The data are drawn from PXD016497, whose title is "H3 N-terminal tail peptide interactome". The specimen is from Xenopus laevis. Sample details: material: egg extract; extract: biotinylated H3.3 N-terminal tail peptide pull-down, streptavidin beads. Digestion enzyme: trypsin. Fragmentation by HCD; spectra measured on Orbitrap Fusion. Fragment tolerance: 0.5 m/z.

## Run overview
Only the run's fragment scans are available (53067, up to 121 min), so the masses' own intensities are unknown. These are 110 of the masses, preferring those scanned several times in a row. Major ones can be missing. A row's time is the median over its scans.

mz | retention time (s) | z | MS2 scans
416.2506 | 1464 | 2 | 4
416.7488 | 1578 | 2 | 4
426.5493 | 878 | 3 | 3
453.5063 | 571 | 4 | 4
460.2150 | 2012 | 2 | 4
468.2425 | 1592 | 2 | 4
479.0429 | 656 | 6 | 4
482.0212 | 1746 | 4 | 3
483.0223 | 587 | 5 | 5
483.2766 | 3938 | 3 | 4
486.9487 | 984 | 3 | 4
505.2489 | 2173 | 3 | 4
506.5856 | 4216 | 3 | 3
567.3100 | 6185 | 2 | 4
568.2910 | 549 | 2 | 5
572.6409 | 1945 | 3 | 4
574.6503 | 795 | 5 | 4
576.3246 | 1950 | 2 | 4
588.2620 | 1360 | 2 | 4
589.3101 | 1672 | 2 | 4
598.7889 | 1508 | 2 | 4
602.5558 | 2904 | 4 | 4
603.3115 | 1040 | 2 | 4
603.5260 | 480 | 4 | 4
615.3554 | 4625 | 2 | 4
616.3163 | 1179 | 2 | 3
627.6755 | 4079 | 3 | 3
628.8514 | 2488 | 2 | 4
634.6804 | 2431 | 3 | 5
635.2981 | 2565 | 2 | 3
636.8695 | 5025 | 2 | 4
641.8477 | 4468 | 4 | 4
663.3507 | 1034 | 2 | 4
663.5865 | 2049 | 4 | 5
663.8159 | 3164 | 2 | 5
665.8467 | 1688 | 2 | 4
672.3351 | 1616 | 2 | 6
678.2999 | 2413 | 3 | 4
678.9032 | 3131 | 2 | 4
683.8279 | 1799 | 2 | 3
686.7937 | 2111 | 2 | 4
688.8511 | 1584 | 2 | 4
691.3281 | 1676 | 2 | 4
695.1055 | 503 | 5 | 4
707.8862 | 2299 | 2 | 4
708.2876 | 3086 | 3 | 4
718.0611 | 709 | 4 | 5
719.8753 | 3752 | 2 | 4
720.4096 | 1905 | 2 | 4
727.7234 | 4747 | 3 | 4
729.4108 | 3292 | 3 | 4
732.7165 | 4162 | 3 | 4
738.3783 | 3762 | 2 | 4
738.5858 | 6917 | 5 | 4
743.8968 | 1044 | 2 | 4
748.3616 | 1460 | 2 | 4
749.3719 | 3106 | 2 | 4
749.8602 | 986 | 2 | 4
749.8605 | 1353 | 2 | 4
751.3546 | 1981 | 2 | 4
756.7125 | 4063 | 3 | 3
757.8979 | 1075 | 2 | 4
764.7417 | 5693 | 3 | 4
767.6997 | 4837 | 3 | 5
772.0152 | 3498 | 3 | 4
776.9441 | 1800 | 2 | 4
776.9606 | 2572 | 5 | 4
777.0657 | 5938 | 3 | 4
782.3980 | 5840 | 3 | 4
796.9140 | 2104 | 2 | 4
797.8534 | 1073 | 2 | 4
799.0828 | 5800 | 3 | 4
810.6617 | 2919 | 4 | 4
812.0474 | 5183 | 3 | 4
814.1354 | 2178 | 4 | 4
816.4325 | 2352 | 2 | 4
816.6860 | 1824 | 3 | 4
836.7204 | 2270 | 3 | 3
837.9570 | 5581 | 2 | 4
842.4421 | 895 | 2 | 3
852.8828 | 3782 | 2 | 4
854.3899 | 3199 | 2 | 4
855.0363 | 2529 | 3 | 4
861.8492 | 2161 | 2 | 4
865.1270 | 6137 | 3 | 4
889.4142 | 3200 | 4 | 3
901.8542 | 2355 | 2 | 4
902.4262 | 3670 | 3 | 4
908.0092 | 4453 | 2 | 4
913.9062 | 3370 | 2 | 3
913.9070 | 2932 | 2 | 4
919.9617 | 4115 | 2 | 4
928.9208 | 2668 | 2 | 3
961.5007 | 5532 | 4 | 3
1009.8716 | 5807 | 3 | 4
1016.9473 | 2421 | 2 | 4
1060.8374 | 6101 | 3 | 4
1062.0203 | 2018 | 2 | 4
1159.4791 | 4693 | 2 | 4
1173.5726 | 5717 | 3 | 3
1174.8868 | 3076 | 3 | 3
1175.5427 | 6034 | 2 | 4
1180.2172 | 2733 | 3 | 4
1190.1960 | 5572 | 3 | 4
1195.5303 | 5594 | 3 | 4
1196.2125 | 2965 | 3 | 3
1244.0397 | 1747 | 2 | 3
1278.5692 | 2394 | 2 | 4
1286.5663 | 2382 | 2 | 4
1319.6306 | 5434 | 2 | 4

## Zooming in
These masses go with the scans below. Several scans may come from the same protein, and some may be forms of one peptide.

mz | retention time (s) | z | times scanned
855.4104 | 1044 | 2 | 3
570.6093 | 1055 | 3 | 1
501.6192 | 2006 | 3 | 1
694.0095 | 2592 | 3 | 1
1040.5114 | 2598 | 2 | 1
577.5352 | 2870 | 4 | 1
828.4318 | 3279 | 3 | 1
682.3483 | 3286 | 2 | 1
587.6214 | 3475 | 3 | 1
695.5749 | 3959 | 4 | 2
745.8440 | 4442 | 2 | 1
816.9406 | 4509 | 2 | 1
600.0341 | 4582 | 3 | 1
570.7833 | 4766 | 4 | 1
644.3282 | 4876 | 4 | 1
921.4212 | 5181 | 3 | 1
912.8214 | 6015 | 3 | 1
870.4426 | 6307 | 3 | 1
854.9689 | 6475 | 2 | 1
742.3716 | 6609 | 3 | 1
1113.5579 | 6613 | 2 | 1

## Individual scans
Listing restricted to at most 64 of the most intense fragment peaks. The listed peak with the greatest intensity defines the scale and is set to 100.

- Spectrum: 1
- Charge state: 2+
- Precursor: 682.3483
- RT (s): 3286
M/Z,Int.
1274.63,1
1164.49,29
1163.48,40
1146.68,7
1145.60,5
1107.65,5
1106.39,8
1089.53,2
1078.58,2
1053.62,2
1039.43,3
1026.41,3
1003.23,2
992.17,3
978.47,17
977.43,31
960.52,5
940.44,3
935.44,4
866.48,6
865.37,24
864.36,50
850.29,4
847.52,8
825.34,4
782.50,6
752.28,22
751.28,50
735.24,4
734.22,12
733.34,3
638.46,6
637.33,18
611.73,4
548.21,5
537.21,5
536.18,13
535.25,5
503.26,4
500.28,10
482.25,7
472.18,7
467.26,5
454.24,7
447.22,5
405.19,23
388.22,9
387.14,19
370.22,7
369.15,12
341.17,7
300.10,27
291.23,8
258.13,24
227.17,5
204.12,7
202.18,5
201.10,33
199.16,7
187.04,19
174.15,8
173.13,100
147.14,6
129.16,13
Annotated peaks: y1 = 147.14; y2 = 204.12; y3 = 291.23; y4 = 405.19; y5 = 536.18; y6 = 637.33; y7 = 751.28; y8 = 864.36; y9 = 977.43; y10 = 1106.39; y11 = 1163.48; b2 = 201.10; b3 = 258.13; b4 = 387.14; b5 = 500.28; y1-H2O = 129.16; y2-NH3 = 187.04; y7-H2O = 733.34; y7-NH3 = 734.22; y9-NH3 = 960.52; y10-NH3 = 1089.53; y11-H2O = 1145.60; b4-H2O = 369.15; b5-H2O = 482.25; a2 = 173.13; a5 = 472.18; y5 isotope = 537.21; y6 isotope = 638.46; y7-NH3 isotope = 735.24; y7 isotope = 752.28; y8 isotope = 865.37; y9 isotope = 978.47; y11 isotope = 1164.49
Top candidate: SLGELINTMNSGK [confident]
Source protein: Triosephosphate isomerase (tpi1.L, A0A1L8FIG2)

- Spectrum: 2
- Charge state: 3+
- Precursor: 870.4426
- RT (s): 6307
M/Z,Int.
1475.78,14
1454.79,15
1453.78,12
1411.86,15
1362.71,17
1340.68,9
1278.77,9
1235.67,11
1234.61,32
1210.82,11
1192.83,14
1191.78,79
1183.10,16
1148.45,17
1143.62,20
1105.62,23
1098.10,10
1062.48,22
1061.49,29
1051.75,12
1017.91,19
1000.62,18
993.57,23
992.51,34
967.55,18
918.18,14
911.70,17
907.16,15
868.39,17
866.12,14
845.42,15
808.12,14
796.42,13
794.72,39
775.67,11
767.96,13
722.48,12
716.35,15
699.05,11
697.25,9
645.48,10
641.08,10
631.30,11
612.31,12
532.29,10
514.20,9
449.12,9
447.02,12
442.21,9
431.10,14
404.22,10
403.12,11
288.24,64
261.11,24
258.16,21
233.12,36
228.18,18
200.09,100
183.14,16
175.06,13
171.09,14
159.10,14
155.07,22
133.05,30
Annotated peaks: y1 = 175.06; y2 = 288.24; y3 = 403.12; y6 = 716.35; y7 = 845.42; y8 = 992.51; y9 = 1105.62; y10 = 1234.61; y11 = 1362.71; y12 = 1475.78; y16++ = 967.55; y16+++ = 645.48; y17++ = 1017.91; y18++ = 1061.49; y20++ = 1191.78; y20+++ = 794.72; b2 = 228.18; a2 = 200.09; y8 isotope = 993.57; y10 isotope = 1235.67
Top candidate: NIPYSTTVEELQEIFENAKDIR [confident]
Source protein: Nucleolin (ncl, P20397)

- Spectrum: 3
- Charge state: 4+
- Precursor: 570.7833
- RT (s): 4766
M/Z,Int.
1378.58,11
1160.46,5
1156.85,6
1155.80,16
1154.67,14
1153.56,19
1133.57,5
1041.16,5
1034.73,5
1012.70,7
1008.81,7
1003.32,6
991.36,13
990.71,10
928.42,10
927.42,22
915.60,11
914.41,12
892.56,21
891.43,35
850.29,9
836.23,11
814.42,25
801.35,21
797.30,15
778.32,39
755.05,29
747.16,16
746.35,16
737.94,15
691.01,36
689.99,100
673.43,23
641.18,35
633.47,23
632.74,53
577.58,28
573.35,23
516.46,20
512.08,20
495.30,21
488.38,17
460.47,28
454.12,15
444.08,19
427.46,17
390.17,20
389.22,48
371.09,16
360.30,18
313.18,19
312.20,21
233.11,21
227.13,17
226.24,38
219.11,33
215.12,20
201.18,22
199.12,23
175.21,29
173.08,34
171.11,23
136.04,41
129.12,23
Annotated peaks: y1 = 175.21; y2 = 312.20; y4 = 512.08; y5 = 641.18; y6 = 778.32; y7 = 891.43; y8 = 990.71; y9 = 1153.56; y9++ = 577.58; y11 = 1378.58; y11++ = 689.99; y11+++ = 460.47; y12++ = 746.35; y4-NH3 = 495.30; b4-H2O = 444.08; a2 = 219.11; immonium Y = 136.04; y7 isotope = 892.56; y9 isotope = 1154.67
Top candidate: DMQSLDVLPQYVLHEAEHR [confident]
Source protein: Cytoplasmic tRNA 2-thiolation protein 2-A (ctu2-a, Q08B12)

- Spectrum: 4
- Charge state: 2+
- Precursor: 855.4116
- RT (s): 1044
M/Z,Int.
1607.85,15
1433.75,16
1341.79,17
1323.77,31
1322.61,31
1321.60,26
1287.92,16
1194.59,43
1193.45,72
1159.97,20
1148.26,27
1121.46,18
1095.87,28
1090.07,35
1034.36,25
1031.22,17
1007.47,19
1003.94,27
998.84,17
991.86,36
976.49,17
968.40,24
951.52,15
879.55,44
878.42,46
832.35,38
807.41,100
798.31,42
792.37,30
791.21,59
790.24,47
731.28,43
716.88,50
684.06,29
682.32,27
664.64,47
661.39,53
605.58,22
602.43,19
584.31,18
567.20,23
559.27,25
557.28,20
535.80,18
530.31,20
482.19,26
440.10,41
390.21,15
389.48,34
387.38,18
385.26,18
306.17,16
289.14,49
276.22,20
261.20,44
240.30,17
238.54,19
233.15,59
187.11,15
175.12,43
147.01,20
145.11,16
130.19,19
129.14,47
Annotated peaks: y1 = 175.12; y3 = 289.14; y5 = 567.20; y6 = 682.32; y8 = 878.42; y8++ = 440.10; y9 = 1007.47; y11 = 1193.45; y12 = 1321.60; y12++ = 661.39; b2 = 261.20; b7 = 832.35; b5-NH3 = 557.28; a2 = 233.15; y11 isotope = 1194.59
Top candidate: IFQKGEEPVDYDGGR [confident]
Source protein: Protein disulfide-isomerase A6 (pdia6.S, Q7ZWN2)

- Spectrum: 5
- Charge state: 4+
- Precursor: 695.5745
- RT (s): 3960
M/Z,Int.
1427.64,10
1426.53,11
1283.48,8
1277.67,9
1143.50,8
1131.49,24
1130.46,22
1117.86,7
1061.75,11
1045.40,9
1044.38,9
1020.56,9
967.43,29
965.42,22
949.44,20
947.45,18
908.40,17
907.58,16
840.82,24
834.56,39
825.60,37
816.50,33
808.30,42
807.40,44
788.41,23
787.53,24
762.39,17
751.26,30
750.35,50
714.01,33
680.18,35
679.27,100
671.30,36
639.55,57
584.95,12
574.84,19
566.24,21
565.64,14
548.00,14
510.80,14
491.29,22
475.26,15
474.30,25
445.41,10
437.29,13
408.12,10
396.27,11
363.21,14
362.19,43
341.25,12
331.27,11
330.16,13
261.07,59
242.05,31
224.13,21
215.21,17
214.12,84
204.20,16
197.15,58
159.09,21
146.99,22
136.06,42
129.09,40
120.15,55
Annotated peaks: y1 = 146.99; y2 = 204.20; y3 = 261.07; y4 = 362.19; y5 = 491.29; y7 = 679.27; y8 = 750.35; y9 = 807.40; y10 = 908.40; y11 = 965.42; y17++ = 816.50; y20+++ = 671.30; b2 = 242.05; b9++ = 574.84; b12++ = 762.39; b14++ = 834.56; y1-H2O = 129.09; y11-H2O = 947.45; b2-H2O = 224.13; b9-H2O = 1130.46; b9-NH3 = 1131.49; b14-H2O++ = 825.60; a2 = 214.12; y5-NH3 or y11-H2O++ = 474.30; immonium F = 120.15; immonium W = 159.09; y4 isotope = 363.21; y7 isotope = 680.18; y8 isotope = 751.26
Top candidate: QLPDKWQHDLFDSGFGTGAGMETGGK [confident]
Source protein: THO complex subunit 4-B (alyref-b, Q6GLW1)

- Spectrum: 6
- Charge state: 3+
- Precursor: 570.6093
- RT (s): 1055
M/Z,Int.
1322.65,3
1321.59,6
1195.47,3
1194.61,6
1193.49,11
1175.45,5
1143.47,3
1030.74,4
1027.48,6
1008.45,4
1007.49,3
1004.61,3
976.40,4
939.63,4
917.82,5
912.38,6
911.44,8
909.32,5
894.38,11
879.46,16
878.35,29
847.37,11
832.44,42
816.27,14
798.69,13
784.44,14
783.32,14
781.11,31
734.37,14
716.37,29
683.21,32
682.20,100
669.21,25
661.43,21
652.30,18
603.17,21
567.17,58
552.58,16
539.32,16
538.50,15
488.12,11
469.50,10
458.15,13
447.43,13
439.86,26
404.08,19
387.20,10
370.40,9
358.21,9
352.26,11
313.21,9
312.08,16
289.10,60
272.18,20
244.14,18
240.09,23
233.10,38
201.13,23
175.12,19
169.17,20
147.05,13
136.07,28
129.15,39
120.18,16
Same neutral mass as scan 4, at another charge and at about the same time. Shared peaks include scan 4's y5, y6, y8, y8++, y9, y11, y12 and y12++.
Annotated peaks: y1 = 175.12; y3 = 289.10; y4 = 404.08; y5 = 567.17; y6 = 682.20; y7 = 781.11; y8 = 878.35; y8++ = 439.86; y9 = 1007.49; y11 = 1193.49; y12 = 1321.59; y12++ = 661.43; y14++ = 798.69; b6++ = 352.26; b7 = 832.44; b10 = 1143.47; y4-NH3 = 387.20; y11-H2O = 1175.45; y12-H2O++ = 652.30; y13-H2O++ = 716.37; b8-H2O = 911.44; a2 = 233.10; immonium Y = 136.07; y6 isotope = 683.21; y8 isotope = 879.46; y11 isotope = 1194.61; y12 isotope = 1322.65
Top candidate: IFQKGEEPVDYDGGR [confident]
Source protein: Protein disulfide-isomerase A6 (pdia6.S, Q7ZWN2)

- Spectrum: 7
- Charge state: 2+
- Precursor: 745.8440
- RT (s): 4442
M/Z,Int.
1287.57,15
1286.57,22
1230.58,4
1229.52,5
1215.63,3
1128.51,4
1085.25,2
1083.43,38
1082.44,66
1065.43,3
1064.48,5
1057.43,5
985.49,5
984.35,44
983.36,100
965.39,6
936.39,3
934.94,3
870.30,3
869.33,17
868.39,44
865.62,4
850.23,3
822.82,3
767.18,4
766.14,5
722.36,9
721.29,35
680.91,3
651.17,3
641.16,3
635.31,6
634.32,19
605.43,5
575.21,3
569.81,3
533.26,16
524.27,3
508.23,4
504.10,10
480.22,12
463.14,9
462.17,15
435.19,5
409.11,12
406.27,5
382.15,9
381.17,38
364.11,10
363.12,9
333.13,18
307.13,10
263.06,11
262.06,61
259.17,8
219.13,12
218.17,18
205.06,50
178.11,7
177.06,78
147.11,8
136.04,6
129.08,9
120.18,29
Annotated peaks: y1 = 147.11; y2 = 218.17; y3 = 333.13; y4 = 462.17; y5 = 533.26; y6 = 634.32; y7 = 721.29; y8 = 868.39; y9 = 983.36; y10 = 1082.44; y11 = 1229.52; y12 = 1286.57; b2 = 205.06; b3 = 262.06; b4 = 409.11; b5 = 508.23; y1-H2O = 129.08; y9-H2O = 965.39; y10-H2O = 1064.48; a2 = 177.06; a4 = 381.17; a5 = 480.22; immonium F = 120.18; y6 isotope = 635.31; y7 isotope = 722.36; y8 isotope = 869.33; y9 isotope = 984.35; y10 isotope = 1083.43; y11 isotope = 1230.58; y12 isotope = 1287.57
Top candidate: GFGFVDFSTAEDAK [confident]
Source protein: Nucleolin (ncl, P20397)

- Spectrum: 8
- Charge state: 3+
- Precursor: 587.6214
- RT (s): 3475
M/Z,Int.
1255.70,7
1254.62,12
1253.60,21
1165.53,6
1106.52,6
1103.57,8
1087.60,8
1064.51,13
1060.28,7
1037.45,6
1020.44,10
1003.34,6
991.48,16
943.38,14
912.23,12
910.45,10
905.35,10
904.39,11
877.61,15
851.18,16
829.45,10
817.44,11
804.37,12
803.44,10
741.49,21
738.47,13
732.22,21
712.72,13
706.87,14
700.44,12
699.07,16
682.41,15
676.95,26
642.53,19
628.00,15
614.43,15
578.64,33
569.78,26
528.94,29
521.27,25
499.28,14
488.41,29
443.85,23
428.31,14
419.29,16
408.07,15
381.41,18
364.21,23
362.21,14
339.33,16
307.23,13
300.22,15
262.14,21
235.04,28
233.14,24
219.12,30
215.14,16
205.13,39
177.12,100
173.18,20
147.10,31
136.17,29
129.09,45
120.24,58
Relative to scan 7, this peptide measures about 270.17 Da heavier. Shared peaks include scan 7's b2, b3 and y1. Moved by the same mass: that scan's y2 to 488.41 (y5 here), y5 to 803.44 (y8 here), y6 to 904.39 (y9 here), y7 to 991.48 (y10 here), y9 to 1253.60 (y12 here).
Annotated peaks: y1 = 147.10; y5 = 488.41; y8 = 803.44; y9 = 904.39; y10 = 991.48; y11++ = 569.78; y12 = 1253.60; y13++ = 676.95; b2 = 205.13; b3 = 262.14; y1-H2O = 129.09; y9-H2O++ = 443.85; y14-H2O++ = 741.49; a2 = 177.12; immonium F = 120.24; y12 isotope = 1254.62
Top candidate: GFGFVDFSTAEDAKAAK [confident]
Source protein: Nucleolin (ncl, P20397)

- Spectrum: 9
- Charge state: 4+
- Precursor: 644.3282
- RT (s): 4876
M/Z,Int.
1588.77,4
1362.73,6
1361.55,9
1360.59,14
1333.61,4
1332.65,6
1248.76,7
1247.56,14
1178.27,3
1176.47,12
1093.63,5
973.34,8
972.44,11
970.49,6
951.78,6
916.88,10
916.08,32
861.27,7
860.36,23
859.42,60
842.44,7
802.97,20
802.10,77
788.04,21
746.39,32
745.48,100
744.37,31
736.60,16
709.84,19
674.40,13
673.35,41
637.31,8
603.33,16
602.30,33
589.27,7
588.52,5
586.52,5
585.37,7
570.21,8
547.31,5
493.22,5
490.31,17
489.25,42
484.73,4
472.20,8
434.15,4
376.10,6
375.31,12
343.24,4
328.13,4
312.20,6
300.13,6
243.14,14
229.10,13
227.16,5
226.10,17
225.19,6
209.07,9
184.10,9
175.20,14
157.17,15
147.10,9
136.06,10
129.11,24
Annotated peaks: y1 = 175.20; y3 = 375.31; y4 = 489.25; y5 = 602.30; y6 = 673.35; y7 = 744.37; y8 = 859.42; y9 = 972.44; b2 = 243.14; b5 = 570.21; b13++ = 709.84; b14++ = 745.48; b15++ = 802.10; b17++ = 916.08; y1-H2O = 157.17; y4-NH3 = 472.20; y5-NH3 = 585.37; y8-NH3 = 842.44; b2-H2O = 225.19; b2-NH3 = 226.10; a3 = 312.20; b14-H2O++ or b14-NH3++ = 736.60; immonium Y = 136.06; y4 isotope = 490.31; y5 isotope = 603.33; y6 isotope = 674.40; y8 isotope = 860.36; y9 isotope = 973.34
Top candidate: NKPDDYQGGRTADAIIDAALNSLR [confident]
Source protein: Protein disulfide-isomerase A6 (pdia6.S, Q7ZWN2)

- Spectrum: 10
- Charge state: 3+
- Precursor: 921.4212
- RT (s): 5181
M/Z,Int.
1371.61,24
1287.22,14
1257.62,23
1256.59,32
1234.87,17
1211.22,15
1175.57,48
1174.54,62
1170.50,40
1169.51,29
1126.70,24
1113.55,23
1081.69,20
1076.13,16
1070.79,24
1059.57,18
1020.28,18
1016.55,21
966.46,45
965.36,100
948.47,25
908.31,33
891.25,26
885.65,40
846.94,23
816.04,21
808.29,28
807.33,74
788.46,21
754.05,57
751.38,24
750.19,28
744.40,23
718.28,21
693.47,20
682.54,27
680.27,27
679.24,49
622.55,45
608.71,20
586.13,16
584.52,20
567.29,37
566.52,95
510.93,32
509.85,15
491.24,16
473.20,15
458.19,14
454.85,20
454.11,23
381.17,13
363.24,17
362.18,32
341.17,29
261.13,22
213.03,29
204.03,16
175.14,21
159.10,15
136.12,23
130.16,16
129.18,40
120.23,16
Compared with scan 5, the neutral mass is about 17.03 Da lighter. The peaks in common include scan 5's y3, y4, y5, y7, y8, y9, y10 and y11. Shifted by that mass, divided by the ion's charge: scan 5's b9++ to 566.52, b12++ to 754.05.
Annotated peaks: y2 = 204.03; y3 = 261.13; y4 = 362.18; y5 = 491.24; y7 = 679.24; y8 = 750.19; y9 = 807.33; y10 = 908.31; y10++ = 454.85; y11 = 965.36; y13 = 1169.51; y14 = 1256.59; y15 = 1371.61; y24+++ = 846.94; b8 = 1016.55; b9++ = 566.52; b12++ = 754.05; y5-H2O = 473.20; y11-NH3 = 948.47; b9-H2O = 1113.55; b13-H2O++ = 788.46; immonium W = 159.10; y7 isotope = 680.27; y9 isotope = 808.29; y11 isotope = 966.46; y14 isotope = 1257.62
Top candidate: [Gln->pyro-Glu]-QLPDKWQHDLFDSGFGTGAGMETGGK [confident]
Source protein: THO complex subunit 4-B (alyref-b, Q6GLW1)

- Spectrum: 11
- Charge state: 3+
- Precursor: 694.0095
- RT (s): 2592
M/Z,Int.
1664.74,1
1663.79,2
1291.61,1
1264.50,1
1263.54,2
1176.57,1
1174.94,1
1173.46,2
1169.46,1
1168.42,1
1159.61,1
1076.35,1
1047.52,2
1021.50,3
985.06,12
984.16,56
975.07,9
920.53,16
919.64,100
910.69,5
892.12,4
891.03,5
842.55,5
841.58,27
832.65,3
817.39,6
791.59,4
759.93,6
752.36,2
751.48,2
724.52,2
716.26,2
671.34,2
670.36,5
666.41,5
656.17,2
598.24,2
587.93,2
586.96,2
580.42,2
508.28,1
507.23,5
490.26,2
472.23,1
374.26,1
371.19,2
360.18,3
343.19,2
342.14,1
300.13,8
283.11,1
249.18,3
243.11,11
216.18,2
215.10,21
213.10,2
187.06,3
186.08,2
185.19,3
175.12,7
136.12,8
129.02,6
Annotated peaks: y1 = 175.12; y3 = 360.18; y4 = 507.23; y5 = 670.36; y6 = 817.39; y8 = 1047.52; y9 = 1176.57; y10 = 1291.61; y12++ = 759.93; y13++ = 841.58; y14++ = 891.03; y15++ = 919.64; y16++ = 984.16; b2 = 243.11; b3 = 300.13; b11 = 1263.54; y3-NH3 = 343.19; y16-H2O++ = 975.07; a2 = 215.10; a4 = 371.19; immonium Y = 136.12; y4 isotope = 508.28; y5 isotope = 671.34; b11 isotope = 1264.50
Top candidate: IEGVYARDETEFYFGKR [confident]
Source protein: Large ribosomal subunit protein eL33 (rpl35a, P02434)

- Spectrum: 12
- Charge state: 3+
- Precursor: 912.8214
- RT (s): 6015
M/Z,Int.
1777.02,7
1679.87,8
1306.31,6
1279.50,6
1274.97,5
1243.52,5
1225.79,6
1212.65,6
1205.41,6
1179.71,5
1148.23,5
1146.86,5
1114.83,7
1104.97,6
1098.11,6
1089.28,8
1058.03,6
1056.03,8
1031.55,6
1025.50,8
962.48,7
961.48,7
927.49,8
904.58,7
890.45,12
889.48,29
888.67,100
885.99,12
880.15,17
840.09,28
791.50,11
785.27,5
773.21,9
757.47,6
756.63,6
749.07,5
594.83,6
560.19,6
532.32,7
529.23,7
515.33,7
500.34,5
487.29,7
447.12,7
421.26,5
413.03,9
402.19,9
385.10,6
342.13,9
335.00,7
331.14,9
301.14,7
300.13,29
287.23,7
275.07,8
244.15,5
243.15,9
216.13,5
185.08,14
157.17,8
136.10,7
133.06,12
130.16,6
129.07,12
Annotated peaks: y2 = 275.07; y4 = 487.29; y7 = 773.21; y9++ = 500.34; y14++ = 791.50; y15++ = 840.09; y16++ = 888.67; y20++ = 1089.28; b2 = 185.08; b3 = 300.13; b4 = 413.03; b5 = 560.19; b9 = 961.48; y1-H2O = 129.07; a2 = 157.17; a5 = 532.32
Top candidate: ALDLFSENAPPPEINEILNGDIVKK [confident]
Source protein: a variant or close relative of Protein disulfide-isomerase A6 (pdia6.S, Q7ZWN2)

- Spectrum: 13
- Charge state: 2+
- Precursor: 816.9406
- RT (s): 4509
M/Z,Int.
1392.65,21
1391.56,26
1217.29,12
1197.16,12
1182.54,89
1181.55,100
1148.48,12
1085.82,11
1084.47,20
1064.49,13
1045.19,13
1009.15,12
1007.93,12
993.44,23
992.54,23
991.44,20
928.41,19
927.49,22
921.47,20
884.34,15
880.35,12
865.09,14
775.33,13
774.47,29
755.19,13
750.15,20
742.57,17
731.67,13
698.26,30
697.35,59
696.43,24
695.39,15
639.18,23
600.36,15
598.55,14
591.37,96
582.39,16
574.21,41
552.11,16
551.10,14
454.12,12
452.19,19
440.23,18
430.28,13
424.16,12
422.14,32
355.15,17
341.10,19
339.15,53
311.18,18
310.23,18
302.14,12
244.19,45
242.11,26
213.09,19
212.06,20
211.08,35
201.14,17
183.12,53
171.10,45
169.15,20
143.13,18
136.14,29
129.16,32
Annotated peaks: y2 = 244.19; y5 = 600.36; y6 = 697.35; y9 = 1084.47; y10 = 1181.55; y10++ = 591.37; y12 = 1391.56; y12++ = 696.43; b2 = 171.10; b3 = 242.11; b4 = 339.15; b5 = 452.19; y1-H2O = 129.16; a2 = 143.13; a5 = 424.16; y5-H2O or y10-H2O++ = 582.39; y6 isotope = 698.26; y10 isotope = 1182.54; y12 isotope = 1392.65
Top candidate: GLAPLPSNWPENLPK [confident]
Source protein: Prostaglandin reductase 1 (XELAEV_18006685mg, A0A974I3R1)

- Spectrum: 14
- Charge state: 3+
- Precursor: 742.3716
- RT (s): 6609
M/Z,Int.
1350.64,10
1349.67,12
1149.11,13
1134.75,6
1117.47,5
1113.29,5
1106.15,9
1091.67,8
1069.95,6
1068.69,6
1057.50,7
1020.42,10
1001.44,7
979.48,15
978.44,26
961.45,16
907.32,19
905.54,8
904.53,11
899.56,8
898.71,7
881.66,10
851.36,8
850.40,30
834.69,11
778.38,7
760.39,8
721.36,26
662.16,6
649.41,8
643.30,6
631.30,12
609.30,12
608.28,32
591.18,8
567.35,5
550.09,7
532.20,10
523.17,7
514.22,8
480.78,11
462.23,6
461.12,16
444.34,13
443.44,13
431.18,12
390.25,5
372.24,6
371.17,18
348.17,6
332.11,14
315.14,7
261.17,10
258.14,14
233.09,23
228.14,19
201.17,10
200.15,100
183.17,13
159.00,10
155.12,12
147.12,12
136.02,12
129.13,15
Relative to scan 2, the neutral mass is about 384.21 Da lighter. The peaks in common include that scan's b2. Moved by the same mass: that scan's y6 to 332.11 (y3 here), y7 to 461.12 (y4 here), y8 to 608.28 (y5 here), y9 to 721.36 (y6 here), y10 to 850.40 (y7 here).
Annotated peaks: y1 = 147.12; y3 = 332.11; y4 = 461.12; y5 = 608.28; y6 = 721.36; y7 = 850.40; y8 = 978.44; y9 = 1091.67; y11 = 1349.67; b2 = 228.14; y1-H2O = 129.13; y3-NH3 = 315.14; y5-NH3 = 591.18; y8-NH3 = 961.45; b7-NH3 = 760.39; b10-NH3 = 1117.47; a2 or y2-H2O = 200.15; immonium Y = 136.02; y4 isotope = 462.23; y5 isotope = 609.30; y7 isotope = 851.36; y8 isotope = 979.48; y11 isotope = 1350.64
Top candidate: NIPYSTTVEELQEIFENAK [confident]
Source protein: Nucleolin (ncl, P20397)

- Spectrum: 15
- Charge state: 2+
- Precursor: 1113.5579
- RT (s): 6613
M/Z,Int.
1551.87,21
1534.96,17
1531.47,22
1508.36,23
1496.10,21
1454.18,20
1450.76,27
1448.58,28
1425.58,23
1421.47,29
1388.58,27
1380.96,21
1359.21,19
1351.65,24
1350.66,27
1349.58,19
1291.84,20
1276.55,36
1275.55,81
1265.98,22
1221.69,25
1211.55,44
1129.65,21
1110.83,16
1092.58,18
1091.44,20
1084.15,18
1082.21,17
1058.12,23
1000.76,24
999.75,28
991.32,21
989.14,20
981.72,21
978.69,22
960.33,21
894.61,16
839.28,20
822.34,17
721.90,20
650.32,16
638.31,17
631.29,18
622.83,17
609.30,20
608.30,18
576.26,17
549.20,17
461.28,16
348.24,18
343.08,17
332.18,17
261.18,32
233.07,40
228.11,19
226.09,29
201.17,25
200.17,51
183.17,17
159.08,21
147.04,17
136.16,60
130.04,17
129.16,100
Annotated peaks: y1 = 147.04; y3 = 332.18; y4 = 461.28; y5 = 608.30; y8 = 978.69; y9 = 1091.44; y11 = 1349.58; y12 = 1448.58; y17++ = 999.75; b2 = 228.11; y1-H2O = 129.16; a2 = 200.17; immonium Y = 136.16; y9 isotope = 1092.58
Top candidate: NIPYSTTVEELQEIFENAK via the M+1 peak [confident]
Source protein: Nucleolin (ncl, P20397)

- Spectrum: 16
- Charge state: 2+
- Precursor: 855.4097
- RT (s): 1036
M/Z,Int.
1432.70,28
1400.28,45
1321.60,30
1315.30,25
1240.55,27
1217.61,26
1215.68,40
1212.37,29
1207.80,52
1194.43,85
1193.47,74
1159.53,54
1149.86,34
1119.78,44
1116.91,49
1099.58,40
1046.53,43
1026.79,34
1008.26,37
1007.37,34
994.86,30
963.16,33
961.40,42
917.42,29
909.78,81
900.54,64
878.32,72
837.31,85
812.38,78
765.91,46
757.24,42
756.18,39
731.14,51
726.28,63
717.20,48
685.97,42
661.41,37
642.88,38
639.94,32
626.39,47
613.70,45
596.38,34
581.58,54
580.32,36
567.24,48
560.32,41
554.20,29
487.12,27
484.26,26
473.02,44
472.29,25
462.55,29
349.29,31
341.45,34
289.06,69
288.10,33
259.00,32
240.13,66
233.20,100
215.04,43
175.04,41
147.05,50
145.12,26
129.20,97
The same neutral mass as scan 6, in a different charge state and at about the same time. The peaks in common include scan 6's y1, y3, y5, y8, y9, y11, y12 and y12++.
Annotated peaks: y1 = 175.04; y3 = 289.06; y5 = 567.24; y8 = 878.32; y9 = 1007.37; y11 = 1193.47; y12 = 1321.60; y12++ = 661.41; y13-NH3 = 1432.70; a2 = 233.20
Top candidate: IFQKGEEPVDYDGGR [confident]
Source protein: Protein disulfide-isomerase A6 (pdia6.S, Q7ZWN2)

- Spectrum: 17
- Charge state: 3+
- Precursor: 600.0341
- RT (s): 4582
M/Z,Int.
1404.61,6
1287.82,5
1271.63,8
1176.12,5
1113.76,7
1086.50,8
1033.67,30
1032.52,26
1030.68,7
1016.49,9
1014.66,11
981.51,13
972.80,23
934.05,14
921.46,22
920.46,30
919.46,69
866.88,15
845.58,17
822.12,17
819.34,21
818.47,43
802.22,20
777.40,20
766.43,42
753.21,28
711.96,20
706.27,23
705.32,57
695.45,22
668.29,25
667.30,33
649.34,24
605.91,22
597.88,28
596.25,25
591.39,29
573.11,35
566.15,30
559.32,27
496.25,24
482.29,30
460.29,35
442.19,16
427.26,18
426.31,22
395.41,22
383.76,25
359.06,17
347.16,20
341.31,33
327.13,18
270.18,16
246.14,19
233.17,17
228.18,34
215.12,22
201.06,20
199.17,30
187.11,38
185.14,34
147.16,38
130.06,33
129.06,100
Annotated peaks: y1 = 147.16; y2 = 246.14; y3 = 347.16; y4 = 460.29; y5 = 591.39; y6 = 705.32; y7 = 818.47; y8 = 919.46; y9 = 1032.52; b2 = 228.18; b3 = 341.31; b7 = 667.30; b8 = 766.43; b8++ = 383.76; y1-H2O = 129.06; y4-H2O = 442.19; y10-H2O = 1113.76; b7-H2O = 649.34; b10-H2O++ or b10-NH3++ = 482.29; y10++ or b6 = 566.15; y6 isotope = 706.27; y7 isotope = 819.34; y8 isotope = 920.46
Top candidate: VKIPAGTVLTLNMLTVK [confident]
Source protein: N-acetylneuraminate-9-phosphate synthase (nans.S, Q6IRP2)

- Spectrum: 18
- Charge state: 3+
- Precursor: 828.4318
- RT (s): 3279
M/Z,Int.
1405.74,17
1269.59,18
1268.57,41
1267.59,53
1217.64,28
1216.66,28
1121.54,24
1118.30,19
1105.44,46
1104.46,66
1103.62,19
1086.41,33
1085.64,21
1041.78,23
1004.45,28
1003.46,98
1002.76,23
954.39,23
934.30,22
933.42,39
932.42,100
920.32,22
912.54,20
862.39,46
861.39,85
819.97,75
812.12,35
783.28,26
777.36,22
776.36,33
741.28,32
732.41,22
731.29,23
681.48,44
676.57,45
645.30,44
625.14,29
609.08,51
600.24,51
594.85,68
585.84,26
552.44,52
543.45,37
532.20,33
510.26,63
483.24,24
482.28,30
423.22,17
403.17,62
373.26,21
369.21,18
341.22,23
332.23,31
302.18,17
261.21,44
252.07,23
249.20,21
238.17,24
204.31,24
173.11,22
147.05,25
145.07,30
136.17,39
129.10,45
Annotated peaks: y1 = 147.05; y3 = 261.21; y4 = 332.23; y5 = 403.17; y6 = 532.20; y7 = 645.30; y9 = 861.39; y10 = 932.42; y11 = 1003.46; y12 = 1104.46; y13 = 1267.59; b2 = 173.11; b3 = 302.18; b4 = 373.26; b5 = 510.26; b11 = 1103.62; b11++ = 552.44; b12 = 1216.66; b12++ = 609.08; b15++ = 776.36; b16++ = 812.12; b18++ = 920.32; y1-H2O = 129.10; b13-H2O++ = 681.48; a2 = 145.07; y15++ or b14++ = 741.28; immonium Y = 136.17; y9 isotope = 862.39; y10 isotope = 933.42; y11 isotope = 1004.45; y12 isotope = 1105.44; y13 isotope = 1268.57
Top candidate: TAEAHPKLPGTIYTAASEIEAAGGK [confident]
Source protein: Hydroxysteroid dehydrogenase-like protein 2 (hsdl2, Q6PAY8)

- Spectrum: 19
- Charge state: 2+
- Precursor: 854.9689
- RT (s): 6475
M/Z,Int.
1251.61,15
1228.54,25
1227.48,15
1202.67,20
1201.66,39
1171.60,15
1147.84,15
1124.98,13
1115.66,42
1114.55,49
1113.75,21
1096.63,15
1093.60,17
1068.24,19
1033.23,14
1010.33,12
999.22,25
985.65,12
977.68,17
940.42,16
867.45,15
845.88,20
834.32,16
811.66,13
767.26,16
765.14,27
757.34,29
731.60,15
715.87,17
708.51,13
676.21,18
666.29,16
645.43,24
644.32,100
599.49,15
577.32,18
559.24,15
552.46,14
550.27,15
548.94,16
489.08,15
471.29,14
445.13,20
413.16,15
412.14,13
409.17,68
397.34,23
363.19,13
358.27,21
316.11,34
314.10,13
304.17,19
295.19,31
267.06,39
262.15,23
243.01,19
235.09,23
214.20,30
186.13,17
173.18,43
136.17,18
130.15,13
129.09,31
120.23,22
Annotated peaks: y3 = 363.19; y6 = 644.32; y7 = 757.34; y10 = 1114.55; y11 = 1201.66; b2 = 295.19; b3 = 409.17; y1-H2O = 129.09; y10-H2O = 1096.63; b5-H2O = 577.32; a2 = 267.06; p-H2O++ = 845.88; y6 isotope = 645.43; y10 isotope = 1115.66; y11 isotope = 1202.67
Top candidate: FFNVSPIFIPALDTK [confident]
Source protein: Cytoplasmic tRNA 2-thiolation protein 2-A (ctu2-a, Q08B12)

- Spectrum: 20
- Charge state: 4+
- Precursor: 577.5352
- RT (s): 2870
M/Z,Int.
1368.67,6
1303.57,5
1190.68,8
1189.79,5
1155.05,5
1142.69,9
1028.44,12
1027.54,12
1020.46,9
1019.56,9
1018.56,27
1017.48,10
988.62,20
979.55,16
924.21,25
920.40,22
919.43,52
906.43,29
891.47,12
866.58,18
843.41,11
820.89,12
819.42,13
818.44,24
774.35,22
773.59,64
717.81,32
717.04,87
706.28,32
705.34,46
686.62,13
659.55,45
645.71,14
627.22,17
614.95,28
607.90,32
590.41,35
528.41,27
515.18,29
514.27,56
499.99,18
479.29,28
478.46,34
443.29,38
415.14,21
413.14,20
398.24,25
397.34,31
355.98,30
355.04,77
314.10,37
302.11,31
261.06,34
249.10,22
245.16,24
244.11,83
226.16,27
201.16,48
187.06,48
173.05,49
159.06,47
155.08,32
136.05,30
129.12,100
Annotated peaks: y2 = 244.11; y4 = 443.29; y5 = 590.41; y6 = 705.34; y7 = 818.44; y8 = 919.43; y9 = 1018.56; y12++ = 659.55; y13++ = 717.04; y13+++ = 478.46; y14++ = 773.59; y16++ = 866.58; y18++ = 988.62; b2 = 201.16; b12++ = 645.71; y1-H2O = 129.12; y2-H2O = 226.16; y18-H2O++ = 979.55; b3-H2O = 314.10; a2 = 173.05; y17++ or b17-H2O++ = 924.21; y7 isotope = 819.42; y8 isotope = 920.40; y9 isotope = 1019.56
Top candidate: EAMEDGEIDGNKVTLDFAKPK [confident]
Source protein: Nucleolin (ncl, P20397)

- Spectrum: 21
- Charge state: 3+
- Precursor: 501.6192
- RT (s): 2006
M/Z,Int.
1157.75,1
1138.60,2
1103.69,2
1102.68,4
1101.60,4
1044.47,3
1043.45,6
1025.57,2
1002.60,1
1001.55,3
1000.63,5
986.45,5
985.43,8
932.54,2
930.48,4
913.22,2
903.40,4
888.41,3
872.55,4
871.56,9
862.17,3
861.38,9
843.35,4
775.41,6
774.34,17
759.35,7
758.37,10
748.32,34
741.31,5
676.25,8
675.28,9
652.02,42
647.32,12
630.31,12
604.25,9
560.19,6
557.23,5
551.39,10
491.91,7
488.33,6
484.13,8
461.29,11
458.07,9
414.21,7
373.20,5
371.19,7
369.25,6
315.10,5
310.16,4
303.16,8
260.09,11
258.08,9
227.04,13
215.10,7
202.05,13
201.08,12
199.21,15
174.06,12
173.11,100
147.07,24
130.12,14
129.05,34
Annotated peaks: y1 = 147.07; y3 = 373.20; y5 = 630.31; y6 = 758.37; y7 = 871.56; y8 = 1000.63; y9 = 1101.60; y9++ = 551.39; y11++ = 652.02; b2 = 201.08; y1-H2O = 129.05; y8-H2O++ = 491.91; b9-NH3 = 985.43; a2 = 173.11; a6 = 604.25; y2 or a3 = 260.09; y7 isotope = 872.55; b9-NH3 isotope = 986.45; y8 isotope = 1001.55
Top candidate: SLSNTELKEQLLK [confident]
Source protein: ELK4, ETS transcription factor S homeolog isoform X1 (elk4.S, A0A8J1MC10)

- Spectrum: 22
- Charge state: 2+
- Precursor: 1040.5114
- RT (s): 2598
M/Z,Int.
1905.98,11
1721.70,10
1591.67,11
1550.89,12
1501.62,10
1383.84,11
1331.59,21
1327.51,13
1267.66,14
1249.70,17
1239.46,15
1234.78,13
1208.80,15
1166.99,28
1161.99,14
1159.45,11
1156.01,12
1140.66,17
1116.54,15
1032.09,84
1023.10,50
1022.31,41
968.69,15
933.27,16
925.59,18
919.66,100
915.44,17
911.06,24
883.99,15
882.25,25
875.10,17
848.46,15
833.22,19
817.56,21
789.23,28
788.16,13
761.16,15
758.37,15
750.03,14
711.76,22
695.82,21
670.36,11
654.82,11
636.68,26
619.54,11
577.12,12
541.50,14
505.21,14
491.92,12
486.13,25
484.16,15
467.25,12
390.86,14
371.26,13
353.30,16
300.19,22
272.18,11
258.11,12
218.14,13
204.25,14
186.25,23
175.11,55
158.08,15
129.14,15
Same neutral mass as scan 11, in a different charge state and at about the same time. The peaks in common include scan 11's b3, y1, y5, y6 and y15++.
Annotated peaks: y1 = 175.11; y5 = 670.36; y6 = 817.56; y15++ = 919.66; b3 = 300.19; b7 = 789.23; b16 = 1905.98; y1-NH3 = 158.08; y12-NH3 = 1501.62; b10-H2O = 1116.54; a3 = 272.18; a4 = 371.26
Top candidate: IEGVYARDETEFYFGKR [fairly confident]
Source protein: Large ribosomal subunit protein eL33 (rpl35a, P02434)

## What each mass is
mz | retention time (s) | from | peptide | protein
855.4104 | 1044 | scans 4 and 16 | IFQKGEEPVDYDGGR | pdia6.S
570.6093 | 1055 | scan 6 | IFQKGEEPVDYDGGR | pdia6.S
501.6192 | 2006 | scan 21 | SLSNTELKEQLLK | elk4.S
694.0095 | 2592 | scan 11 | IEGVYARDETEFYFGKR | rpl35a
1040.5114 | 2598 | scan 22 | IEGVYARDETEFYFGKR | rpl35a
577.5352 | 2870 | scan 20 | EAMEDGEIDGNKVTLDFAKPK | ncl
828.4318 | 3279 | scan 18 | TAEAHPKLPGTIYTAASEIEAAGGK | hsdl2
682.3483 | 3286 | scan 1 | SLGELINTMNSGK | tpi1.L
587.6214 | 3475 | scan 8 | GFGFVDFSTAEDAKAAK | ncl
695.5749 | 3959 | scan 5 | QLPDKWQHDLFDSGFGTGAGMETGGK | alyref-b
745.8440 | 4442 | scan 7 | GFGFVDFSTAEDAK | ncl
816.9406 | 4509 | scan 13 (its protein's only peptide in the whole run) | GLAPLPSNWPENLPK | Prostaglandin reductase 1 (A0A974I3R1) (rests on one peptide)
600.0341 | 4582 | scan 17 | VKIPAGTVLTLNMLTVK | nans.S
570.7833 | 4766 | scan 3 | DMQSLDVLPQYVLHEAEHR | ctu2-a
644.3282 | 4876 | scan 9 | NKPDDYQGGRTADAIIDAALNSLR | pdia6.S
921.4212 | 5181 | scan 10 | [Gln->pyro-Glu]-QLPDKWQHDLFDSGFGTGAGMETGGK | alyref-b
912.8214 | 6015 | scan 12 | ALDLFSENAPPPEINEILNGDIVKK | a variant or close relative of pdia6.S
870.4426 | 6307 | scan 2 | NIPYSTTVEELQEIFENAKDIR | ncl
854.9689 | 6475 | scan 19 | FFNVSPIFIPALDTK | ctu2-a
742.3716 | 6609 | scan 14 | NIPYSTTVEELQEIFENAK | ncl
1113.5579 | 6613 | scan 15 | NIPYSTTVEELQEIFENAK via the M+1 peak | ncl

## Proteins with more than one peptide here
- Scans 2, 7, 8, 14, 15 and 20: 5 peptides of Nucleolin (ncl, P20397). These scans cover residues 331-352 and 542-579 of its 651 residues.
- Scans 3 and 19: 2 peptides of Cytoplasmic tRNA 2-thiolation protein 2-A (ctu2-a, Q08B12). These scans cover residues 320-334 and 472-490 of its 512 residues.
- Scans 4, 6, 9, 12 and 16: 3 peptides of Protein disulfide-isomerase A6 (pdia6.S, Q7ZWN2) or of its close relatives.